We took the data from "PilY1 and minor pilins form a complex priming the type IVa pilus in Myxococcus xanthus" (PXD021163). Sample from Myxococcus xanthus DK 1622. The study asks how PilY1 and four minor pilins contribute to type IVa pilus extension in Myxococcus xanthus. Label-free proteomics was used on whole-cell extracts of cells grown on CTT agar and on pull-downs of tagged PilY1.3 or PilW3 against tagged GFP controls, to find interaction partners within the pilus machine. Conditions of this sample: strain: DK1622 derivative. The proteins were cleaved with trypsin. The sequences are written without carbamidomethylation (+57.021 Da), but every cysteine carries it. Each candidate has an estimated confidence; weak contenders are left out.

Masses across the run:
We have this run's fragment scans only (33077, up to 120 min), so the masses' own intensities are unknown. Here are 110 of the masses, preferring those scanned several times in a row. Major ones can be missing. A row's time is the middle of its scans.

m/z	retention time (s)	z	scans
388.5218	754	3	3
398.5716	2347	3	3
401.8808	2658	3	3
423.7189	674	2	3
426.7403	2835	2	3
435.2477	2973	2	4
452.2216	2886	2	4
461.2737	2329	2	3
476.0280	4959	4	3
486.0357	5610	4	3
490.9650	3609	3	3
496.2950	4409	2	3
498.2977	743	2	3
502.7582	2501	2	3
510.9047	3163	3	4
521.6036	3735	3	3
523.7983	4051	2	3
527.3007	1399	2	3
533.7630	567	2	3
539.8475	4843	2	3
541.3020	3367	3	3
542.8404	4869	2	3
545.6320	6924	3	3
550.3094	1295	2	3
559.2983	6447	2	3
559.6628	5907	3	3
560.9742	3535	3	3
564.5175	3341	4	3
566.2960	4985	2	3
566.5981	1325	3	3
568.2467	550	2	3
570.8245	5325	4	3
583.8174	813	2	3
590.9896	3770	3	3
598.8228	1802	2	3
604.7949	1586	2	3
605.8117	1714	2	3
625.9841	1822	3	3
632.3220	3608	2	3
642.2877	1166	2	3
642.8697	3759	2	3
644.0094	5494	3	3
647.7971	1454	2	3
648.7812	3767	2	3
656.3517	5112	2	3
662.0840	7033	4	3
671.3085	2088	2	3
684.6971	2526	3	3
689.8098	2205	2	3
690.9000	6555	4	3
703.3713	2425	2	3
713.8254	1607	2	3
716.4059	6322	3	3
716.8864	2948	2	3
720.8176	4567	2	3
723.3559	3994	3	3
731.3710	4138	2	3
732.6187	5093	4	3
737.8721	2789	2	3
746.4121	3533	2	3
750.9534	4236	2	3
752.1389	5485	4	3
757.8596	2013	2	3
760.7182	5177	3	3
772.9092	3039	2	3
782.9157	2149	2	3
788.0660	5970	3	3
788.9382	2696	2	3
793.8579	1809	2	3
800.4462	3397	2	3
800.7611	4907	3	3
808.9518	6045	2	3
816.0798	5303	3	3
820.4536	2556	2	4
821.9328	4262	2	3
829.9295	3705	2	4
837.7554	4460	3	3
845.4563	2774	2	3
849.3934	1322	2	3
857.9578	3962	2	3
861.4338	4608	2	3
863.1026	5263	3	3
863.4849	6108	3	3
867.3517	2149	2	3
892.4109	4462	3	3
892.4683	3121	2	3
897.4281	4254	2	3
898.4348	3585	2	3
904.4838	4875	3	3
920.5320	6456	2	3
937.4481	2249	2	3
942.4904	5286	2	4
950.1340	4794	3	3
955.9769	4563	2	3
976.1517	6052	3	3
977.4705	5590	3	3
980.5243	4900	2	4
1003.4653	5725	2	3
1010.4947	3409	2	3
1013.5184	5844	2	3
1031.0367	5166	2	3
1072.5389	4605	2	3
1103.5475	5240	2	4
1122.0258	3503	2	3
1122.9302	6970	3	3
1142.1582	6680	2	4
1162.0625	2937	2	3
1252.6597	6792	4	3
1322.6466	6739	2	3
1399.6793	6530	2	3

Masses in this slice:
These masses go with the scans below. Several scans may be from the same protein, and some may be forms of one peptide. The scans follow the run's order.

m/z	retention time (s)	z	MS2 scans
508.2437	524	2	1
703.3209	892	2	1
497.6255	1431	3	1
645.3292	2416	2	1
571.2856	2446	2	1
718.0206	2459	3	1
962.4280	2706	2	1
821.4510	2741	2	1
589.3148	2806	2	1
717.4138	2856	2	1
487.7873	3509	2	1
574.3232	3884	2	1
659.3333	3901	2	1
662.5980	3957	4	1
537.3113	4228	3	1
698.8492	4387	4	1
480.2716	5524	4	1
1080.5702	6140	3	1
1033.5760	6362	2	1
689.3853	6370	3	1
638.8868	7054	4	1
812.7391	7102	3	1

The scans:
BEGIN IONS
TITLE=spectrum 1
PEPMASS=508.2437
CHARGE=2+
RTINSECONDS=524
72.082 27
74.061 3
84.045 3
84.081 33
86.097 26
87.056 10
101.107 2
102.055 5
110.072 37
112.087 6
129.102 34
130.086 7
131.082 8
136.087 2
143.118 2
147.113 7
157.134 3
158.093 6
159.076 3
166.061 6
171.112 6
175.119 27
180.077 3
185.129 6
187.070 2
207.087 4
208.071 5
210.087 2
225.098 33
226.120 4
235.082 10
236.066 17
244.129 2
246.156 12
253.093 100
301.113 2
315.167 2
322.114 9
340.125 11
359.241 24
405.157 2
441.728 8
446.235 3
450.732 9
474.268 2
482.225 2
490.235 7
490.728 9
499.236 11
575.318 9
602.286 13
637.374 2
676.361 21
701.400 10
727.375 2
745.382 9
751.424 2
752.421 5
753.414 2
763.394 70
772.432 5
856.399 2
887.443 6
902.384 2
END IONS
Fragment annotation: 74.061 is immonium T | 86.097 is immonium L/I | 110.072 is immonium H | 112.087 is immonium R-NH3 | 157.134 is internal-LA-CO | 158.093 is y1-NH3 | 175.119 is y1 | 185.129 is internal-LA | 225.098 is a2 | 235.082 is b2-H2O | 246.156 is y2 | 253.093 is b2 | 322.114 is b3-H2O | 340.125 is b3 | 359.241 is y3 | 441.728 is y8-H2O²⁺ | 450.732 is y8²⁺ | 474.268 is y4 | 499.236 is p-H2O²⁺ | 575.318 is y5 | 676.361 is y6 | 745.382 is y7-H2O | 763.394 is y7
Proposed peptide: DHSTTDLAR
Assignment confidence: near certain
Protein: D-beta-D-heptose 1-phosphate adenosyltransferase (MXAN_4709, Q1D3A2)

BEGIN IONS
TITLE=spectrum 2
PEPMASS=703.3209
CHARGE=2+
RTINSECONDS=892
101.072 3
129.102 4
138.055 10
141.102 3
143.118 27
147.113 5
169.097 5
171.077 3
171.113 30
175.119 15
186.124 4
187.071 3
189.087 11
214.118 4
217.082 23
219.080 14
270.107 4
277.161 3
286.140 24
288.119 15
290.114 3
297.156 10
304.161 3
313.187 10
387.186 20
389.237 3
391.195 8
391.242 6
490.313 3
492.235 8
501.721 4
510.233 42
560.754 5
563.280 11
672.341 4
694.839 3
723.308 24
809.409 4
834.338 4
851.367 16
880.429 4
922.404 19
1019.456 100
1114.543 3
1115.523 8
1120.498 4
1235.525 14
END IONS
Fragment annotation: 101.072 is immonium Q | 141.102 is internal-PA-CO | 143.118 is a2 | 169.097 is internal-PA | 171.077 is internal-TS-H2O | 171.113 is b2 | 175.119 is y1 | 187.071 is internal-AD | 189.087 is internal-TS | 217.082 is internal-DT | 270.107 is internal-ADT-H2O | 286.140 is b3 | 288.119 is internal-ADT | 297.156 is internal-PAQ | 304.161 is y2 | 387.186 is b4 | 391.195 is y3 | 492.235 is y4 | 501.721 is y9-NH3²⁺ | 510.233 is y9²⁺ | 560.754 is y10²⁺ | 563.280 is y5 | 723.308 is y6 | 834.338 is y7-NH3 | 851.367 is y7 | 922.404 is y8 | 1019.456 is y9 | 1120.498 is y10 | 1235.525 is y11
Proposed peptide: VADTPAQCATSER
Assignment confidence: near certain
Protein: Lipoprotein (MXAN_2270, Q1DA32)

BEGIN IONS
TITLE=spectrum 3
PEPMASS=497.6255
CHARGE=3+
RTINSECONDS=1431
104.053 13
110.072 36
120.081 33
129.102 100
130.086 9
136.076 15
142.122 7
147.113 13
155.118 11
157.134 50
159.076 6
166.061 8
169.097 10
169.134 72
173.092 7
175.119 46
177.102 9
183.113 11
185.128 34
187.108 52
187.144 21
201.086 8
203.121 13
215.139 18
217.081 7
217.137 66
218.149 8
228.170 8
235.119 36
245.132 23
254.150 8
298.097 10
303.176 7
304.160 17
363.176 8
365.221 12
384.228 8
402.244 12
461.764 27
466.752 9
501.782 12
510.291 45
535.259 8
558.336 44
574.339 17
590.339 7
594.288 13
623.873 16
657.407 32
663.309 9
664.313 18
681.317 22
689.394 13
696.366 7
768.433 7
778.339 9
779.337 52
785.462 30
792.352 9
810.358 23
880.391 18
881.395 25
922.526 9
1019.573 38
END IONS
Fragment annotation: 104.053 is immonium M | 110.072 is immonium H | 175.119 is y1 | 217.137 is a2 | 245.132 is b2 | 303.176 is y2 | 363.176 is internal-PHQ | 402.244 is y3 | 461.764 is y8²⁺ | 501.782 is y9-NH3²⁺ | 510.291 is y9²⁺ | 558.336 is y5 | 574.339 is y10²⁺ | 623.873 is y11²⁺ | 657.407 is y6 | 689.394 is y12²⁺ | 768.433 is y7-NH3 | 785.462 is y7 | 922.526 is y8 | 1019.573 is y9
Proposed peptide: IMVKPHQVGVVQR
Assignment confidence: near certain
Protein: RNA polymerase-associated protein RapA (MXAN_0737, Q1DEC0)

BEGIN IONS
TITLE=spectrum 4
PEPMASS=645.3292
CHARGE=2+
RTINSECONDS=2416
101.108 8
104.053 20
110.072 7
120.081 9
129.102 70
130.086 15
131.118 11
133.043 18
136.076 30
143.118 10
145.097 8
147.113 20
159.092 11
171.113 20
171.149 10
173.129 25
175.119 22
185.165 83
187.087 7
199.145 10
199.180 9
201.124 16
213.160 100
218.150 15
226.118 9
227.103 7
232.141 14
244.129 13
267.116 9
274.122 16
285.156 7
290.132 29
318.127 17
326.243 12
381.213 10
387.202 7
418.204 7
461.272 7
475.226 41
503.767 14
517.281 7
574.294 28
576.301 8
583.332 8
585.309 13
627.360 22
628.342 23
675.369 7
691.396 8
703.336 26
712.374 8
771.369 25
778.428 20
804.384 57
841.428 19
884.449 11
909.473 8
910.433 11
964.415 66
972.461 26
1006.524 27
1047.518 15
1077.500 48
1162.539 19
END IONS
Fragment annotation: 133.043 is immonium C(cam) | 175.119 is y1 | 185.165 is a2 | 213.160 is b2 | 232.141 is y2 | 326.243 is b3 | 418.204 is y4 | 475.226 is y5 | 574.294 is y6 | 703.336 is y7 | 804.384 is y8 | 964.415 is y9 | 1077.500 is y10
Proposed peptide: VLLCTEVGGEGR
Assignment confidence: near certain
Protein: RNA polymerase-associated protein RapA (MXAN_0737, Q1DEC0)

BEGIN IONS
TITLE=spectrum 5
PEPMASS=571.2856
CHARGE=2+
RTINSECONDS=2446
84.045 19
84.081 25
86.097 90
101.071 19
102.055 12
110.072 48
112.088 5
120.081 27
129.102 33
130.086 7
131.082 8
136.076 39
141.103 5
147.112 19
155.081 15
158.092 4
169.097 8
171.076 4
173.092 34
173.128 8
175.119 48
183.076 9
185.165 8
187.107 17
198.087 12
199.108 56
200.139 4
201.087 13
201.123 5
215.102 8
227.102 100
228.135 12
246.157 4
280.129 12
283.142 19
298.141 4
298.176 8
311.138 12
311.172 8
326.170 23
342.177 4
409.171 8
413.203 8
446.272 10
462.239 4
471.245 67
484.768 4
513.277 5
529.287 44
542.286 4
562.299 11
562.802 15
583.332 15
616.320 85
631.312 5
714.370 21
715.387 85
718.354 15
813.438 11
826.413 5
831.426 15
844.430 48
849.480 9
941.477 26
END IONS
Fragment annotation: 84.045 is immonium E-H2O | 102.055 is a1 | 112.088 is immonium R-NH3 | 158.092 is y1-NH3 | 173.092 is a2 | 175.119 is y1 | 183.076 is b2-H2O | 201.087 is b2 | 246.157 is y2 | 280.129 is b3-H2O | 298.141 is b3 | 326.170 is internal-PEV | 409.171 is b4-H2O | 413.203 is internal-PEVS | 462.239 is y8-H2O²⁺ | 471.245 is y8²⁺ | 529.287 is y4 | 616.320 is y5 | 715.387 is y6 | 826.413 is y7-H2O | 844.430 is y7 | 941.477 is y8
Proposed peptide: EAPEVSPWAR
Assignment confidence: near certain
Protein: RNA polymerase-associated protein RapA (MXAN_0737, Q1DEC0)

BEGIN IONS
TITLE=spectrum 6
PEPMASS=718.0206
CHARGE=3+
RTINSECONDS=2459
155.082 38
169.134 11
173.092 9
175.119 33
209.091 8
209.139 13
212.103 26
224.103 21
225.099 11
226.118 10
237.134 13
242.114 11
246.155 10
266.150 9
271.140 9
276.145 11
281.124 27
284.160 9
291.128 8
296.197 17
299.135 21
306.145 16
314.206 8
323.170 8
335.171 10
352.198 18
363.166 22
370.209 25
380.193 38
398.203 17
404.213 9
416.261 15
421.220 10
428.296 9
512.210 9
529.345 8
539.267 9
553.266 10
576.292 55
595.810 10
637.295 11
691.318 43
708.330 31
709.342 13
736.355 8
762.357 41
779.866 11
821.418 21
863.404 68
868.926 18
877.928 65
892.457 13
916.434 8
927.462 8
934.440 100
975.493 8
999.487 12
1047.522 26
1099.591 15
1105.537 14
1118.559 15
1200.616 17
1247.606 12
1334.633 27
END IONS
Fragment annotation: 155.082 is b2 | 173.092 is internal-AT | 175.119 is y1 | 212.103 is b3 | 224.103 is internal-PGS-H2O | 225.099 is internal-SH | 242.114 is internal-PGS | 246.155 is y2 | 266.150 is internal-SVP-H2O | 271.140 is a4 | 281.124 is b4-H2O | 284.160 is internal-SVP | 296.197 is internal-VPV | 299.135 is b4 | 370.209 is a5 | 380.193 is b5-H2O | 398.203 is b5 | 416.261 is y4 | 421.220 is internal-PVSH | 553.266 is b12²⁺ | 576.292 is y5 | 637.295 is internal-PVSHSE | 691.318 is y6 | 736.355 is y14²⁺ | 762.357 is y7 | 779.866 is y15²⁺ | 863.404 is y8 | 868.926 is y17-H2O²⁺ | 877.928 is y17²⁺ | 916.434 is y9-H2O | 927.462 is y18²⁺ | 934.440 is y9 | 999.487 is y20²⁺ | 1047.522 is y10 | 1105.537 is b12 | 1118.559 is y11 | 1247.606 is y12 | 1334.633 is y13
Proposed peptide: GPGSVPVSHSEAIATADCGIAR
Assignment confidence: near certain
Protein: Lipoprotein (MXAN_2270, Q1DA32)

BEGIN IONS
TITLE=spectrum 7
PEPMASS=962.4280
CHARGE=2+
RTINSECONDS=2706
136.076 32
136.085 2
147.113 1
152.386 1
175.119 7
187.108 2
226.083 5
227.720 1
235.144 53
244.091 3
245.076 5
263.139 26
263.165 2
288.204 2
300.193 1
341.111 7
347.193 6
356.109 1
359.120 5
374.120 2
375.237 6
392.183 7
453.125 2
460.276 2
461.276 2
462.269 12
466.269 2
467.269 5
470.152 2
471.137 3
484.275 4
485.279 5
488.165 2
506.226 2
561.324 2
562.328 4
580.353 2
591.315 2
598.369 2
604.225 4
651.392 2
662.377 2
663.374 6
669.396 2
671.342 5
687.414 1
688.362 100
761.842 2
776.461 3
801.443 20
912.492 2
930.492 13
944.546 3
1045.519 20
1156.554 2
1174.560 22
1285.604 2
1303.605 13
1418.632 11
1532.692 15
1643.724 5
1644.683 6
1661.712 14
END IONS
Fragment annotation: 136.076 is immonium Y | 175.119 is y1 | 226.083 is internal-EN-H2O | 235.144 is a2 | 244.091 is internal-EN | 245.076 is internal-DE | 263.139 is b2 | 288.204 is y2 | 341.111 is internal-END-H2O | 356.109 is internal-DEE-H2O | 359.120 is internal-END | 374.120 is internal-DEE | 375.237 is y3 | 392.183 is b3 | 462.269 is y4 | 488.165 is internal-ENDE | 506.226 is b4 | 591.315 is y5 | 604.225 is b5-NH3 | 671.342 is y6-NH3 | 688.362 is y6 | 801.443 is y7 | 930.492 is y8 | 1045.519 is y9 | 1156.554 is y10-H2O | 1174.560 is y10 | 1285.604 is y11-H2O | 1303.605 is y11 | 1418.632 is y12 | 1644.683 is y14-NH3 | 1661.712 is y14
Proposed peptide: YVENDEEDELPESSLR
Assignment confidence: near certain
Protein: RNA polymerase-associated protein RapA (MXAN_0737, Q1DEC0)

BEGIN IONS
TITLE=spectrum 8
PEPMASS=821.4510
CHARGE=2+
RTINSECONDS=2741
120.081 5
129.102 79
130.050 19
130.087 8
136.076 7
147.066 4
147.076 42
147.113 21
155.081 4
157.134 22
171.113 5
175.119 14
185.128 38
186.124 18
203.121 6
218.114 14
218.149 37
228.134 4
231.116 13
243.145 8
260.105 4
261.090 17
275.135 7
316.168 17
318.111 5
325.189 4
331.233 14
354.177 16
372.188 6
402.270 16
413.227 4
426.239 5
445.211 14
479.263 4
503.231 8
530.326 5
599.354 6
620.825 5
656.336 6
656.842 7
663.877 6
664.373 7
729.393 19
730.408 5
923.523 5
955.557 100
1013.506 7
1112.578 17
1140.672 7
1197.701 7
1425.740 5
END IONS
Fragment annotation: 129.102 is y1-H2O | 130.087 is y1-NH3 | 147.113 is y1 | 157.134 is a2 | 171.113 is internal-AV | 185.128 is b2 | 186.124 is internal-GK | 218.149 is y2 | 228.134 is internal-VQ | 243.145 is internal-GGK | 261.090 is internal-ME | 316.168 is b3 | 318.111 is internal-MEG | 331.233 is y3 | 372.188 is internal-EGGK | 402.270 is y4 | 445.211 is b4 | 530.326 is y5 | 599.354 is y13²⁺ | 620.825 is b13²⁺ | 656.336 is b14²⁺ | 656.842 is b14²⁺ M+1 | 663.877 is y14²⁺ | 664.373 is y14²⁺ M+1 | 729.393 is y15²⁺ | 955.557 is y10 | 1013.506 is b11 | 1112.578 is b12 | 1140.672 is y12 | 1197.701 is y13
Proposed peptide: ALMEGGKPSAAVQALAK
Assignment confidence: near certain
Protein: RNA polymerase-associated protein RapA (MXAN_0737, Q1DEC0)

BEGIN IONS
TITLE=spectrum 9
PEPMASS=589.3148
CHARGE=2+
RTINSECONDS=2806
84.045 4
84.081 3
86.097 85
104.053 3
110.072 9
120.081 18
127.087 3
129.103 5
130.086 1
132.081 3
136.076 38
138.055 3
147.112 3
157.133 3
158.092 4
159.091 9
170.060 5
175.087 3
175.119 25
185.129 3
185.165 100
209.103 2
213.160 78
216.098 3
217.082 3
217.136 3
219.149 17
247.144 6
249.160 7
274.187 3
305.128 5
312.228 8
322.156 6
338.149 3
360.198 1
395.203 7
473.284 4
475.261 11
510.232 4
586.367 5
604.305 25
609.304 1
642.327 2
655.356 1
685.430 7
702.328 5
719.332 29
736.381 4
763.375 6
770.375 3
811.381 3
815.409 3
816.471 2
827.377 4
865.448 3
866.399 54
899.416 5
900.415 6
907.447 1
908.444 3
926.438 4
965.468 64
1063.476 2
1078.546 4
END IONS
Fragment annotation: 84.045 is immonium E-H2O | 86.097 is immonium L/I | 120.081 is immonium F | 158.092 is y1-NH3 | 175.119 is y1 | 185.165 is a2 | 213.160 is b2 | 217.082 is internal-ES | 219.149 is internal-VF-CO | 247.144 is internal-VF | 274.187 is y2 | 312.228 is b3 | 475.261 is y4 | 604.305 is y5 | 719.332 is y6 | 866.399 is y7 | 965.468 is y8 | 1078.546 is y9
Proposed peptide: VIVFDESNVR
Assignment confidence: near certain
Protein: D-beta-D-heptose 1-phosphate adenosyltransferase (MXAN_4709, Q1D3A2)

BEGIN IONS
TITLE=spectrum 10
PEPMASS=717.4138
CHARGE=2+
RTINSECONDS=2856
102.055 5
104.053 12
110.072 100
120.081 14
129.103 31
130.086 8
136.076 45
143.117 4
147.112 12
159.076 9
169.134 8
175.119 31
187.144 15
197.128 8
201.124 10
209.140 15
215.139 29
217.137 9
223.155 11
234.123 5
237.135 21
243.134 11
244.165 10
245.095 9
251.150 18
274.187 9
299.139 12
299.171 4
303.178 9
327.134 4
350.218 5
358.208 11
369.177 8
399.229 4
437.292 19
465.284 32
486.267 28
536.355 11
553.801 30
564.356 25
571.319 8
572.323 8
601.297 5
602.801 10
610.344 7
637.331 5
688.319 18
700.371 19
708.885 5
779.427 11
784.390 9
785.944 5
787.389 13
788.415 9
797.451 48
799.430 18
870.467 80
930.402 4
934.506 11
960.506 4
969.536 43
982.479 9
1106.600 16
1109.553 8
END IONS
Fragment annotation: 110.072 is immonium H | 129.103 is y1-H2O | 130.086 is y1-NH3 | 147.112 is y1 | 187.144 is a2 | 197.128 is b2-H2O | 209.140 is internal-HV-CO | 215.139 is b2 | 223.155 is internal-LH-CO | 237.135 is internal-HV | 244.165 is y2 | 251.150 is internal-LH | 350.218 is internal-LHV | 358.208 is y4 | 465.284 is b4 | 486.267 is y6 | 536.355 is a5 | 553.801 is y12²⁺ | 564.356 is b5 | 601.297 is y7 | 610.344 is y13²⁺ | 700.371 is y8 | 708.885 is p-NH3²⁺ | 799.430 is y9 | 870.467 is y10 | 969.536 is y11 | 1106.600 is y12
Proposed peptide: TLLHVAVVDGAGGPK
Assignment confidence: very likely
Protein: RNA polymerase-associated protein RapA (MXAN_0737, Q1DEC0)

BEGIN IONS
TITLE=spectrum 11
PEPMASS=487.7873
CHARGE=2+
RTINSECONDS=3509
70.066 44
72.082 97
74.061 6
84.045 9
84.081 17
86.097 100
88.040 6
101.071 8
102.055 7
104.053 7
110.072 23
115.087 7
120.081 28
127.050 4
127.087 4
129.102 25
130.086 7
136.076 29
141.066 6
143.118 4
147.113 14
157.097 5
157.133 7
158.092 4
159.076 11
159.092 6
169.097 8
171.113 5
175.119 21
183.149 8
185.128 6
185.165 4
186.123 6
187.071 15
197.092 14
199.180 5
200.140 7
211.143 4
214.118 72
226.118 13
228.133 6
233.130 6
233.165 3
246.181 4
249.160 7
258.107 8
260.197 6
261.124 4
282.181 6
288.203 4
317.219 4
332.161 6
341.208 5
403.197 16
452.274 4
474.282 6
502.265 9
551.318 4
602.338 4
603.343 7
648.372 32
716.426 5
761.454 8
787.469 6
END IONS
Fragment annotation: none made
Proposed peptide: unknown

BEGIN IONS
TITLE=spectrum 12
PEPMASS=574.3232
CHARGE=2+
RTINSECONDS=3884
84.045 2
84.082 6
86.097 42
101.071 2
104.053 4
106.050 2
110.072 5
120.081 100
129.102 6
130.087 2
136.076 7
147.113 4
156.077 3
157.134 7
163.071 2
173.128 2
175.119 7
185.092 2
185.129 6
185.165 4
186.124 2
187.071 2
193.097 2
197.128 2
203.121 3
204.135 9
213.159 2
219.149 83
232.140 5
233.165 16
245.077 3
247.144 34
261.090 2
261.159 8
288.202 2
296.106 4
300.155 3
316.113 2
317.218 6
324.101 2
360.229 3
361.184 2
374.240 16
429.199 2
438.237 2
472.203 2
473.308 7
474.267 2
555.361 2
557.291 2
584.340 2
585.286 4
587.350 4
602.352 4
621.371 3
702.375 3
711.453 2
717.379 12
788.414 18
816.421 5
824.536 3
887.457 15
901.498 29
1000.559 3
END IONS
Fragment annotation: 84.045 is immonium E-H2O | 84.082 is immonium K-NH3 | 86.097 is immonium L/I | 120.081 is immonium F | 129.102 is y1-H2O | 130.087 is y1-NH3 | 147.113 is y1 | 157.134 is internal-LA-CO | 185.129 is internal-LA | 185.165 is internal-VL-CO | 186.124 is y2-H2O | 187.071 is internal-AD | 204.135 is y2 | 213.159 is internal-VL | 219.149 is a2 | 245.077 is internal-DE | 247.144 is b2 | 300.155 is internal-LAD | 316.113 is internal-ADE | 317.218 is y3 | 360.229 is b3 | 374.240 is y4 | 429.199 is internal-LADE | 473.308 is y5 | 584.340 is y6-H2O | 602.352 is y6 | 717.379 is y7 | 788.414 is y8 | 901.498 is y9 | 1000.559 is y10
Proposed peptide: FVLADEVGLGK
Assignment confidence: near certain
Protein: RNA polymerase-associated protein RapA (MXAN_0737, Q1DEC0)

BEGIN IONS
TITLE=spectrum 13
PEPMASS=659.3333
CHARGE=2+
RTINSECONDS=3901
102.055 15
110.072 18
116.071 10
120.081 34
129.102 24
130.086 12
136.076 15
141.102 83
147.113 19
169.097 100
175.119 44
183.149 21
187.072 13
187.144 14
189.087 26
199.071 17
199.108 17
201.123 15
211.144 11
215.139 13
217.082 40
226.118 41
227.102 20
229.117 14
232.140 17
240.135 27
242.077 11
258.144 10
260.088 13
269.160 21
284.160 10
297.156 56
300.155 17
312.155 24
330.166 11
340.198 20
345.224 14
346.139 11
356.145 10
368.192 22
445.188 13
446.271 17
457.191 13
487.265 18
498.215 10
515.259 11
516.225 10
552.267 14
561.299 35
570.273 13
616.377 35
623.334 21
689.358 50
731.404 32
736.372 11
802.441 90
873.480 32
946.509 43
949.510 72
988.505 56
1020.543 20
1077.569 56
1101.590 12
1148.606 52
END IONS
Fragment annotation: 102.055 is immonium E | 175.119 is y1 | 189.087 is a2 | 199.071 is b2-H2O | 217.082 is b2 | 232.140 is y2 | 300.155 is internal-LDA | 312.155 is b3-H2O | 330.166 is b3 | 345.224 is y3 | 445.188 is b4 | 498.215 is b5-H2O | 516.225 is b5 | 561.299 is y5 | 689.358 is y6 | 802.441 is y7 | 873.480 is y8 | 988.505 is y9 | 1101.590 is y10
Proposed peptide: DTLDALQSELGR
Assignment confidence: near certain
Protein: RNA polymerase-associated protein RapA (MXAN_0737, Q1DEC0)

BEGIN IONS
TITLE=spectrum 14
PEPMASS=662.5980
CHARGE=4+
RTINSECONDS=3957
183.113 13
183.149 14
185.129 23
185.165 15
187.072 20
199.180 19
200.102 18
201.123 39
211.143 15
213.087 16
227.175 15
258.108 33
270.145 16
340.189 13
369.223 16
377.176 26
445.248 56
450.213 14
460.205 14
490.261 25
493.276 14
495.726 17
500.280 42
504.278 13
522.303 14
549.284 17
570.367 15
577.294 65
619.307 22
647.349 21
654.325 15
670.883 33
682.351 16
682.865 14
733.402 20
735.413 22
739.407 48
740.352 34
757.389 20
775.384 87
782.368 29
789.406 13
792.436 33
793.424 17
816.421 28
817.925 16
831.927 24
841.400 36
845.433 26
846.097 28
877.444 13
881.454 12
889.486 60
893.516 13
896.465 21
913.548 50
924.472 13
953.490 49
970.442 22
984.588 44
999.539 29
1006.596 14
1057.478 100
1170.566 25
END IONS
Fragment annotation: 183.113 is b2-H2O | 201.123 is b2 | 270.145 is b3-H2O | 377.176 is y3 | 490.261 is y4 | 493.276 is b13³⁺ | 577.294 is y5 | 654.325 is y11²⁺ | 670.883 is b12²⁺ | 739.407 is b13²⁺ | 740.352 is y6 | 816.421 is y21³⁺ | 841.400 is y7 | 845.433 is y22³⁺ | 924.472 is y16²⁺ | 970.442 is y8 | 1057.478 is y9 | 1170.566 is y10
Proposed peptide: LSSLKDRDALLQHLSETYSLSDR
Assignment confidence: near certain
Protein: RNA polymerase-associated protein RapA (MXAN_0737, Q1DEC0)
Further peaks fit a co-eluting peptide: ANALGYALVGSMR [z=2] - 450.213 is y4 | 549.284 is y5 | 733.402 is y7 | 896.465 is y8 | 953.490 is y9

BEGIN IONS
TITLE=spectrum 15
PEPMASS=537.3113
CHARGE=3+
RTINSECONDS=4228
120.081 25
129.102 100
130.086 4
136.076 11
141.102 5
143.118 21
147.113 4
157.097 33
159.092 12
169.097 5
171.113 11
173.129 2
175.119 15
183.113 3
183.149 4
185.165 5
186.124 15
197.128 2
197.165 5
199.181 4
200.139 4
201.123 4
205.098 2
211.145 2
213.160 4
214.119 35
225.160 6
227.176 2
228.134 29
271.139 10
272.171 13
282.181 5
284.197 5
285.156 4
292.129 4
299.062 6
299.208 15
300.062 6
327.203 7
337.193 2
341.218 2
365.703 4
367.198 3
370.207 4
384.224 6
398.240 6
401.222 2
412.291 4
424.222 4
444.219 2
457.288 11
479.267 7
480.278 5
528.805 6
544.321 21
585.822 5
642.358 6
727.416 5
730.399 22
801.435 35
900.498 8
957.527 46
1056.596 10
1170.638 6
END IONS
Fragment annotation: 129.102 is a2 | 143.118 is internal-GL-CO | 157.097 is b2 | 159.092 is immonium W | 171.113 is internal-GL | 175.119 is y1 | 186.124 is a3 | 199.181 is internal-LL-CO | 200.139 is internal-LN-CO | 214.119 is b3 | 227.176 is internal-LL | 228.134 is internal-LN | 271.139 is internal-NVG | 272.171 is y2 | 284.197 is internal-GLL | 299.208 is a4 | 327.203 is b4 | 341.218 is internal-LLN | 365.703 is y6²⁺ | 370.207 is internal-NVGV | 384.224 is internal-LNVG | 398.240 is internal-GLLN | 401.222 is y7²⁺ | 457.288 is y4 | 479.267 is y9²⁺ | 528.805 is y10²⁺ | 544.321 is y5 | 585.822 is y11²⁺ | 642.358 is y12²⁺ | 727.416 is y14²⁺ | 730.399 is y6 | 801.435 is y7 | 900.498 is y8 | 957.527 is y9 | 1056.596 is y10 | 1170.638 is y11
Proposed peptide: GVGLLNVGVAWSGKPR
Assignment confidence: near certain
Protein: Lipoprotein (MXAN_2270, Q1DA32)

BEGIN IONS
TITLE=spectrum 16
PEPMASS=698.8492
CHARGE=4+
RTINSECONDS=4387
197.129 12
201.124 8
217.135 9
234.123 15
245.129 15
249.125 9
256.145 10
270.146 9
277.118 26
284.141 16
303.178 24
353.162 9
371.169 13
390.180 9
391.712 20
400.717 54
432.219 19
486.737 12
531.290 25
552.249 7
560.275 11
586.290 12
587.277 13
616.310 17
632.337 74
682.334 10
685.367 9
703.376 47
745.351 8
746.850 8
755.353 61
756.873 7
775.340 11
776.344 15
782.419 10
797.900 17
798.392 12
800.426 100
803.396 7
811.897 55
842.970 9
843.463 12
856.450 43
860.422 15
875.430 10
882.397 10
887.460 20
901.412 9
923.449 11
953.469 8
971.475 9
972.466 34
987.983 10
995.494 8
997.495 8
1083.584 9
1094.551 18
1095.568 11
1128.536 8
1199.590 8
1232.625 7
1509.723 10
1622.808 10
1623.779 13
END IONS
Fragment annotation: 201.124 is internal-TV | 234.123 is a2 | 256.145 is internal-PW-CO | 270.146 is internal-PAT | 284.141 is internal-PW | 303.178 is y2 | 353.162 is internal-PWS-H2O | 371.169 is internal-PWS | 390.180 is b3 | 391.712 is y7-H2O²⁺ | 400.717 is y7²⁺ | 432.219 is y3 | 531.290 is y4 | 616.310 is b10²⁺ | 632.337 is y5 | 685.367 is y6-H2O | 703.376 is y6 | 745.351 is b6 | 746.850 is b12-NH3²⁺ | 755.353 is b12²⁺ | 782.419 is y7-H2O | 800.426 is y7 | 803.396 is b13-NH3²⁺ | 811.897 is b13²⁺ | 860.422 is b14²⁺ | 882.397 is b7 | 887.460 is y8 | 953.469 is b15²⁺ | 987.983 is b16-H2O²⁺ | 995.494 is b8 | 1094.551 is b9 | 1509.723 is b12 | 1622.808 is b13
Proposed peptide: NFQFAHHLVHYDLPWSPATVEQR
Assignment confidence: near certain
Protein: RNA polymerase-associated protein RapA (MXAN_0737, Q1DEC0)

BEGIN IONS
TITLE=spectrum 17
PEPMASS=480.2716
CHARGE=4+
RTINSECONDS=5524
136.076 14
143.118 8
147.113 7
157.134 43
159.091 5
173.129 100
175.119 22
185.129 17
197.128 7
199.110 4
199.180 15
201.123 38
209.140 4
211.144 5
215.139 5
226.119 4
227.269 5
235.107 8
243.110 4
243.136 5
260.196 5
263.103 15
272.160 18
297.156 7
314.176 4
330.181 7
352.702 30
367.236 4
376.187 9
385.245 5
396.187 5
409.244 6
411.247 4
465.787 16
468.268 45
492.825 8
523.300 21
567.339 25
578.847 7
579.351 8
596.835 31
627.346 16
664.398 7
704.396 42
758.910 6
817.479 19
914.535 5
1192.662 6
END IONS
Fragment annotation: 157.134 is internal-AL-CO | 173.129 is a2 | 175.119 is y1 | 185.129 is internal-AL | 201.123 is b2 | 235.107 is internal-FD-CO | 243.110 is internal-ANG | 263.103 is internal-FD | 272.160 is b3 | 352.702 is y6²⁺ | 367.236 is b4-H2O | 376.187 is internal-FDL | 385.245 is b4 | 409.244 is y7²⁺ | 411.247 is y3 | 465.787 is y8²⁺ | 468.268 is y4 | 523.300 is y9²⁺ | 567.339 is y5 | 596.835 is y10²⁺ | 627.346 is b7 | 704.396 is y6 | 758.910 is y14-NH3²⁺ | 817.479 is y7 | 1192.662 is y10
Proposed peptide: TVALANGVFDLLHVGHVR
Assignment confidence: near certain
Protein: D-beta-D-heptose 1-phosphate adenosyltransferase (MXAN_4709, Q1D3A2)

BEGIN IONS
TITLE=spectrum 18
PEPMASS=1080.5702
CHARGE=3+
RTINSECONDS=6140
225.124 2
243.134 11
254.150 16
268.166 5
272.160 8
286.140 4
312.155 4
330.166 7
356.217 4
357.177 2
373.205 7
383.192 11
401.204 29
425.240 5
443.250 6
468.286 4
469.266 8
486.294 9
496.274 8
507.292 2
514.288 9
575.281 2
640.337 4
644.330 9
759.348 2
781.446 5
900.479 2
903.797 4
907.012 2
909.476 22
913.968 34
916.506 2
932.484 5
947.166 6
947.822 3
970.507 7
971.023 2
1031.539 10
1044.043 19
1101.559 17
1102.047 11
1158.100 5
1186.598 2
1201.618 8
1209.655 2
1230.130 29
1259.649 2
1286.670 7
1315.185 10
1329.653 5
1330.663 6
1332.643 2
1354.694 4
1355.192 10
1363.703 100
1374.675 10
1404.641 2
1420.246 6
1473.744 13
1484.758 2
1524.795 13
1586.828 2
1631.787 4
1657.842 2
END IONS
Fragment annotation: 225.124 is internal-LE-H2O | 243.134 is internal-LE | 254.150 is b3-H2O | 268.166 is internal-LPG | 272.160 is b3 | 312.155 is internal-SLE-H2O | 330.166 is internal-SLE | 356.217 is internal-LEL | 373.205 is y8²⁺ | 383.192 is b4-H2O | 401.204 is b4 | 443.250 is internal-SLEL | 486.294 is a5 | 496.274 is b5-H2O | 514.288 is b5 | 781.446 is b8 | 913.968 is y18²⁺ | 970.507 is y19²⁺ | 1044.043 is y20²⁺ | 1101.559 is y21²⁺ | 1158.100 is y22²⁺ | 1201.618 is y23²⁺ | 1230.130 is y24²⁺ | 1286.670 is y25²⁺ | 1315.185 is y26²⁺ | 1354.694 is y27-H2O²⁺ | 1355.192 is y27-NH3²⁺ | 1363.703 is y27²⁺ | 1420.246 is y28²⁺ | 1484.758 is y29²⁺
Proposed peptide: ASLELPGLGSIDFIPTNRPAQVSMASNAGLGR
Assignment confidence: very likely
Protein: Lipoprotein (MXAN_2270, Q1DA32)

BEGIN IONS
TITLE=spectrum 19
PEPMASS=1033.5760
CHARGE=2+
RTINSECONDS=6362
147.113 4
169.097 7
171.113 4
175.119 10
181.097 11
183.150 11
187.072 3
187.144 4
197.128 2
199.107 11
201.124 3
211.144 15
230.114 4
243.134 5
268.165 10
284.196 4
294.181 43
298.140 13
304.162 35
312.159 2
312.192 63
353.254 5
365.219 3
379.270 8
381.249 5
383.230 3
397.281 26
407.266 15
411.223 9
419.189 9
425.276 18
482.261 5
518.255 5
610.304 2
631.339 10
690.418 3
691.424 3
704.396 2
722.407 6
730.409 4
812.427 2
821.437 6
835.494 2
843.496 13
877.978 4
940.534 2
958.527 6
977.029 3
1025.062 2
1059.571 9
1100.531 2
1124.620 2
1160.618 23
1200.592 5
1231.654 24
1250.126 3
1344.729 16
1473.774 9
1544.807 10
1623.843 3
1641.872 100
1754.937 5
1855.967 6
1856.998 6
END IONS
Fragment annotation: 169.097 is internal-PA | 171.113 is internal-PT-CO | 175.119 is y1 | 181.097 is internal-PT-H2O | 183.150 is a2 | 199.107 is internal-PT | 211.144 is b2 | 243.134 is internal-EL | 284.196 is a3 | 294.181 is b3-H2O | 298.140 is internal-PAE | 304.162 is y2 | 312.192 is b3 | 383.230 is internal-TLPA | 397.281 is a4 | 407.266 is b4-H2O | 411.223 is internal-LPAE | 419.189 is y3 | 425.276 is b4 | 482.261 is internal-PAELA | 518.255 is y4 | 631.339 is y5 | 704.396 is b7-H2O | 722.407 is b7 | 730.409 is y6 | 812.427 is y15-H2O²⁺ | 821.437 is y15²⁺ | 835.494 is b8 | 843.496 is y7 | 877.978 is y16²⁺ | 958.527 is y8 | 977.029 is y18²⁺ | 1025.062 is p-NH3²⁺ | 1059.571 is y9 | 1160.618 is y10 | 1231.654 is y11 | 1344.729 is y12 | 1473.774 is y13 | 1544.807 is y14 | 1623.843 is y15-H2O | 1641.872 is y15 | 1754.937 is y16
Proposed peptide: LPTLPAELATTDLVLVDER
Assignment confidence: near certain
Protein: Lipoprotein (MXAN_2270, Q1DA32)

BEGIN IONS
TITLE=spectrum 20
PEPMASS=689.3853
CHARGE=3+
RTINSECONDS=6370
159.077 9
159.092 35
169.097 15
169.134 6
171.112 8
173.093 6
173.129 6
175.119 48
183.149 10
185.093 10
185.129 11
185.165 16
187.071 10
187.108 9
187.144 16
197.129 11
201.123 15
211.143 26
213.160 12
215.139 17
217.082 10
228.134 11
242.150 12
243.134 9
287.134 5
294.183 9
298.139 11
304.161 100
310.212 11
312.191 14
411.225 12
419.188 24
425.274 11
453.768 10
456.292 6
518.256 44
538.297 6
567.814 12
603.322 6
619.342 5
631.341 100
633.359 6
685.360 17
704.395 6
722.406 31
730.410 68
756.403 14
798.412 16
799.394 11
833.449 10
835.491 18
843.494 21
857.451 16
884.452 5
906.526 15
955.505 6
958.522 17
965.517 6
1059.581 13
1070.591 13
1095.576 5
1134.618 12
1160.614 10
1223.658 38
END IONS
The same neutral mass as scan 19, in a different charge state and at about the same time. The peaks in common include scan 19's y2, y3, y4, y5, y6, y7, y8 and y10.
Fragment annotation: 169.097 is internal-PA | 173.093 is internal-AT | 175.119 is y1 | 183.149 is a2 | 185.129 is internal-LA | 185.165 is internal-LV-CO | 187.144 is internal-TL-CO | 197.129 is internal-TL-H2O | 211.143 is b2 | 213.160 is internal-LV | 215.139 is internal-TL | 217.082 is internal-TD | 243.134 is internal-EL | 287.134 is y2-NH3 | 294.183 is b3-H2O | 298.139 is internal-PAE | 304.161 is y2 | 312.191 is b3 | 411.225 is internal-LPAE | 419.188 is y3 | 425.274 is b4 | 518.256 is y4 | 631.341 is y5 | 704.395 is b7-H2O | 722.406 is b7 | 730.410 is y6 | 835.491 is b8 | 843.494 is y7 | 906.526 is b9 | 958.522 is y8 | 1160.614 is y10 | 1223.658 is b12
Proposed peptide: LPTLPAELATTDLVLVDER
Assignment confidence: near certain
Protein: Lipoprotein (MXAN_2270, Q1DA32)

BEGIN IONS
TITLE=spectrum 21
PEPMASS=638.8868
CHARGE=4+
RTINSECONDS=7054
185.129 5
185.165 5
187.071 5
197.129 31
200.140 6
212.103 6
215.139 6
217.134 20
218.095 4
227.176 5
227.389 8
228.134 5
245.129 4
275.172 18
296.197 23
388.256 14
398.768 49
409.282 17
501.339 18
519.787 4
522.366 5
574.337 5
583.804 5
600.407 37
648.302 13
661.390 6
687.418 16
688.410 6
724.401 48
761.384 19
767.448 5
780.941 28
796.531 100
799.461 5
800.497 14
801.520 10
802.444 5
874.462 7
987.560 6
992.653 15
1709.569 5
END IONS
Fragment annotation: 185.129 is internal-LA | 187.071 is internal-GE | 197.129 is internal-PV | 200.140 is internal-NL-CO | 227.176 is internal-LL | 228.134 is internal-NL | 275.172 is y3 | 296.197 is internal-VPV | 388.256 is y4 | 398.768 is y8²⁺ | 409.282 is internal-PVVL | 501.339 is y5 | 522.366 is internal-PVVLL | 574.337 is b5 | 600.407 is y6 | 687.418 is b6 | 724.401 is b13²⁺ | 780.941 is b14²⁺ | 796.531 is y8 | 800.497 is b7 | 992.653 is y10
Proposed peptide: FKNLALLKDFAGELPVPVVLLAGK
Assignment confidence: very likely
Protein: Glycosyl transferase, group 1 family protein (MXAN_2920, Q1D892)

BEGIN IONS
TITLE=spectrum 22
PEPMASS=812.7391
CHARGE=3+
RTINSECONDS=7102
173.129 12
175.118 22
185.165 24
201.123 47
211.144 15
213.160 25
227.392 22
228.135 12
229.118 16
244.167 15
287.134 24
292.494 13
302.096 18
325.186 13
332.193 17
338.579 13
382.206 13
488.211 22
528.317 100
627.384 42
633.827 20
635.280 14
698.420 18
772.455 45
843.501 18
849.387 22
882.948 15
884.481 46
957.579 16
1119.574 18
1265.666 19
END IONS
Fragment annotation: 302.096 is b3 | 332.193 is y3 | 382.206 is internal-PVGQ | 488.211 is internal-PGFAD | 528.317 is y5 | 627.384 is y6 | 635.280 is internal-PGFADF | 698.420 is y7 | 882.948 is y17²⁺ | 884.481 is y9
Proposed peptide: GDEVSLAFPGFADFVDAAVPVGQK
Assignment confidence: very likely
Protein: RNA polymerase-associated protein RapA (MXAN_0737, Q1DEC0)

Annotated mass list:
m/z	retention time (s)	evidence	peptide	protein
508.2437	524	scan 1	DHSTTDLAR	D-beta-D-heptose 1-phosphate adenosyltransferase (Q1D3A2)
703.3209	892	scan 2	VADTPAQCATSER	Lipoprotein (Q1DA32)
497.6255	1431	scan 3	IMVKPHQVGVVQR	RNA polymerase-associated protein RapA (Q1DEC0)
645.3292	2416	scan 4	VLLCTEVGGEGR	RNA polymerase-associated protein RapA (Q1DEC0)
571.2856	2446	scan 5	EAPEVSPWAR	RNA polymerase-associated protein RapA (Q1DEC0)
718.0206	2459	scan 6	GPGSVPVSHSEAIATADCGIAR	Lipoprotein (Q1DA32)
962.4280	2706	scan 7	YVENDEEDELPESSLR	RNA polymerase-associated protein RapA (Q1DEC0)
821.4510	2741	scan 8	ALMEGGKPSAAVQALAK	RNA polymerase-associated protein RapA (Q1DEC0)
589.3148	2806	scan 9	VIVFDESNVR	D-beta-D-heptose 1-phosphate adenosyltransferase (Q1D3A2)
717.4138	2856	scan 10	TLLHVAVVDGAGGPK	RNA polymerase-associated protein RapA (Q1DEC0)
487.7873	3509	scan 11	not assigned	-
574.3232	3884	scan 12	FVLADEVGLGK	RNA polymerase-associated protein RapA (Q1DEC0)
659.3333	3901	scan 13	DTLDALQSELGR	RNA polymerase-associated protein RapA (Q1DEC0)
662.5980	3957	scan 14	LSSLKDRDALLQHLSETYSLSDR	RNA polymerase-associated protein RapA (Q1DEC0)
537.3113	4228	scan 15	GVGLLNVGVAWSGKPR	Lipoprotein (Q1DA32)
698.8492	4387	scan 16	NFQFAHHLVHYDLPWSPATVEQR	RNA polymerase-associated protein RapA (Q1DEC0)
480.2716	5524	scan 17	TVALANGVFDLLHVGHVR	D-beta-D-heptose 1-phosphate adenosyltransferase (Q1D3A2)
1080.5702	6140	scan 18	ASLELPGLGSIDFIPTNRPAQVSMASNAGLGR	Lipoprotein (Q1DA32)
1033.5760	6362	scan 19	LPTLPAELATTDLVLVDER	Lipoprotein (Q1DA32)
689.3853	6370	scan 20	LPTLPAELATTDLVLVDER	Lipoprotein (Q1DA32)
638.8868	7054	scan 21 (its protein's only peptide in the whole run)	FKNLALLKDFAGELPVPVVLLAGK	Glycosyl transferase, group 1 family protein (Q1D892) (rests on one peptide)
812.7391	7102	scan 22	GDEVSLAFPGFADFVDAAVPVGQK	RNA polymerase-associated protein RapA (Q1DEC0)

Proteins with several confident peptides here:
- Scans 1, 9 and 17: 3 peptides of D-beta-D-heptose 1-phosphate adenosyltransferase (MXAN_4709, Q1D3A2). These scans cover residues 26-43, 94-103 and 146-154 of its 162 residues.
- Scans 2, 6, 15, 18, 19 and 20: 5 peptides of Lipoprotein (MXAN_2270, Q1DA32). These scans cover residues 76-88, 119-134, 226-247, 395-426 and 465-483 of its 768 residues.
- Scans 3, 4, 5, 7, 8, 10, 12, 13, 14, 16 and 22: 11 peptides of RNA polymerase-associated protein RapA (MXAN_0737, Q1DEC0). These scans cover residues 96-111, 160-172, 181-191, 249-258, 365-381, 389-411, 527-538, 570-604, 890-904 and 922-945 of its 1022 residues.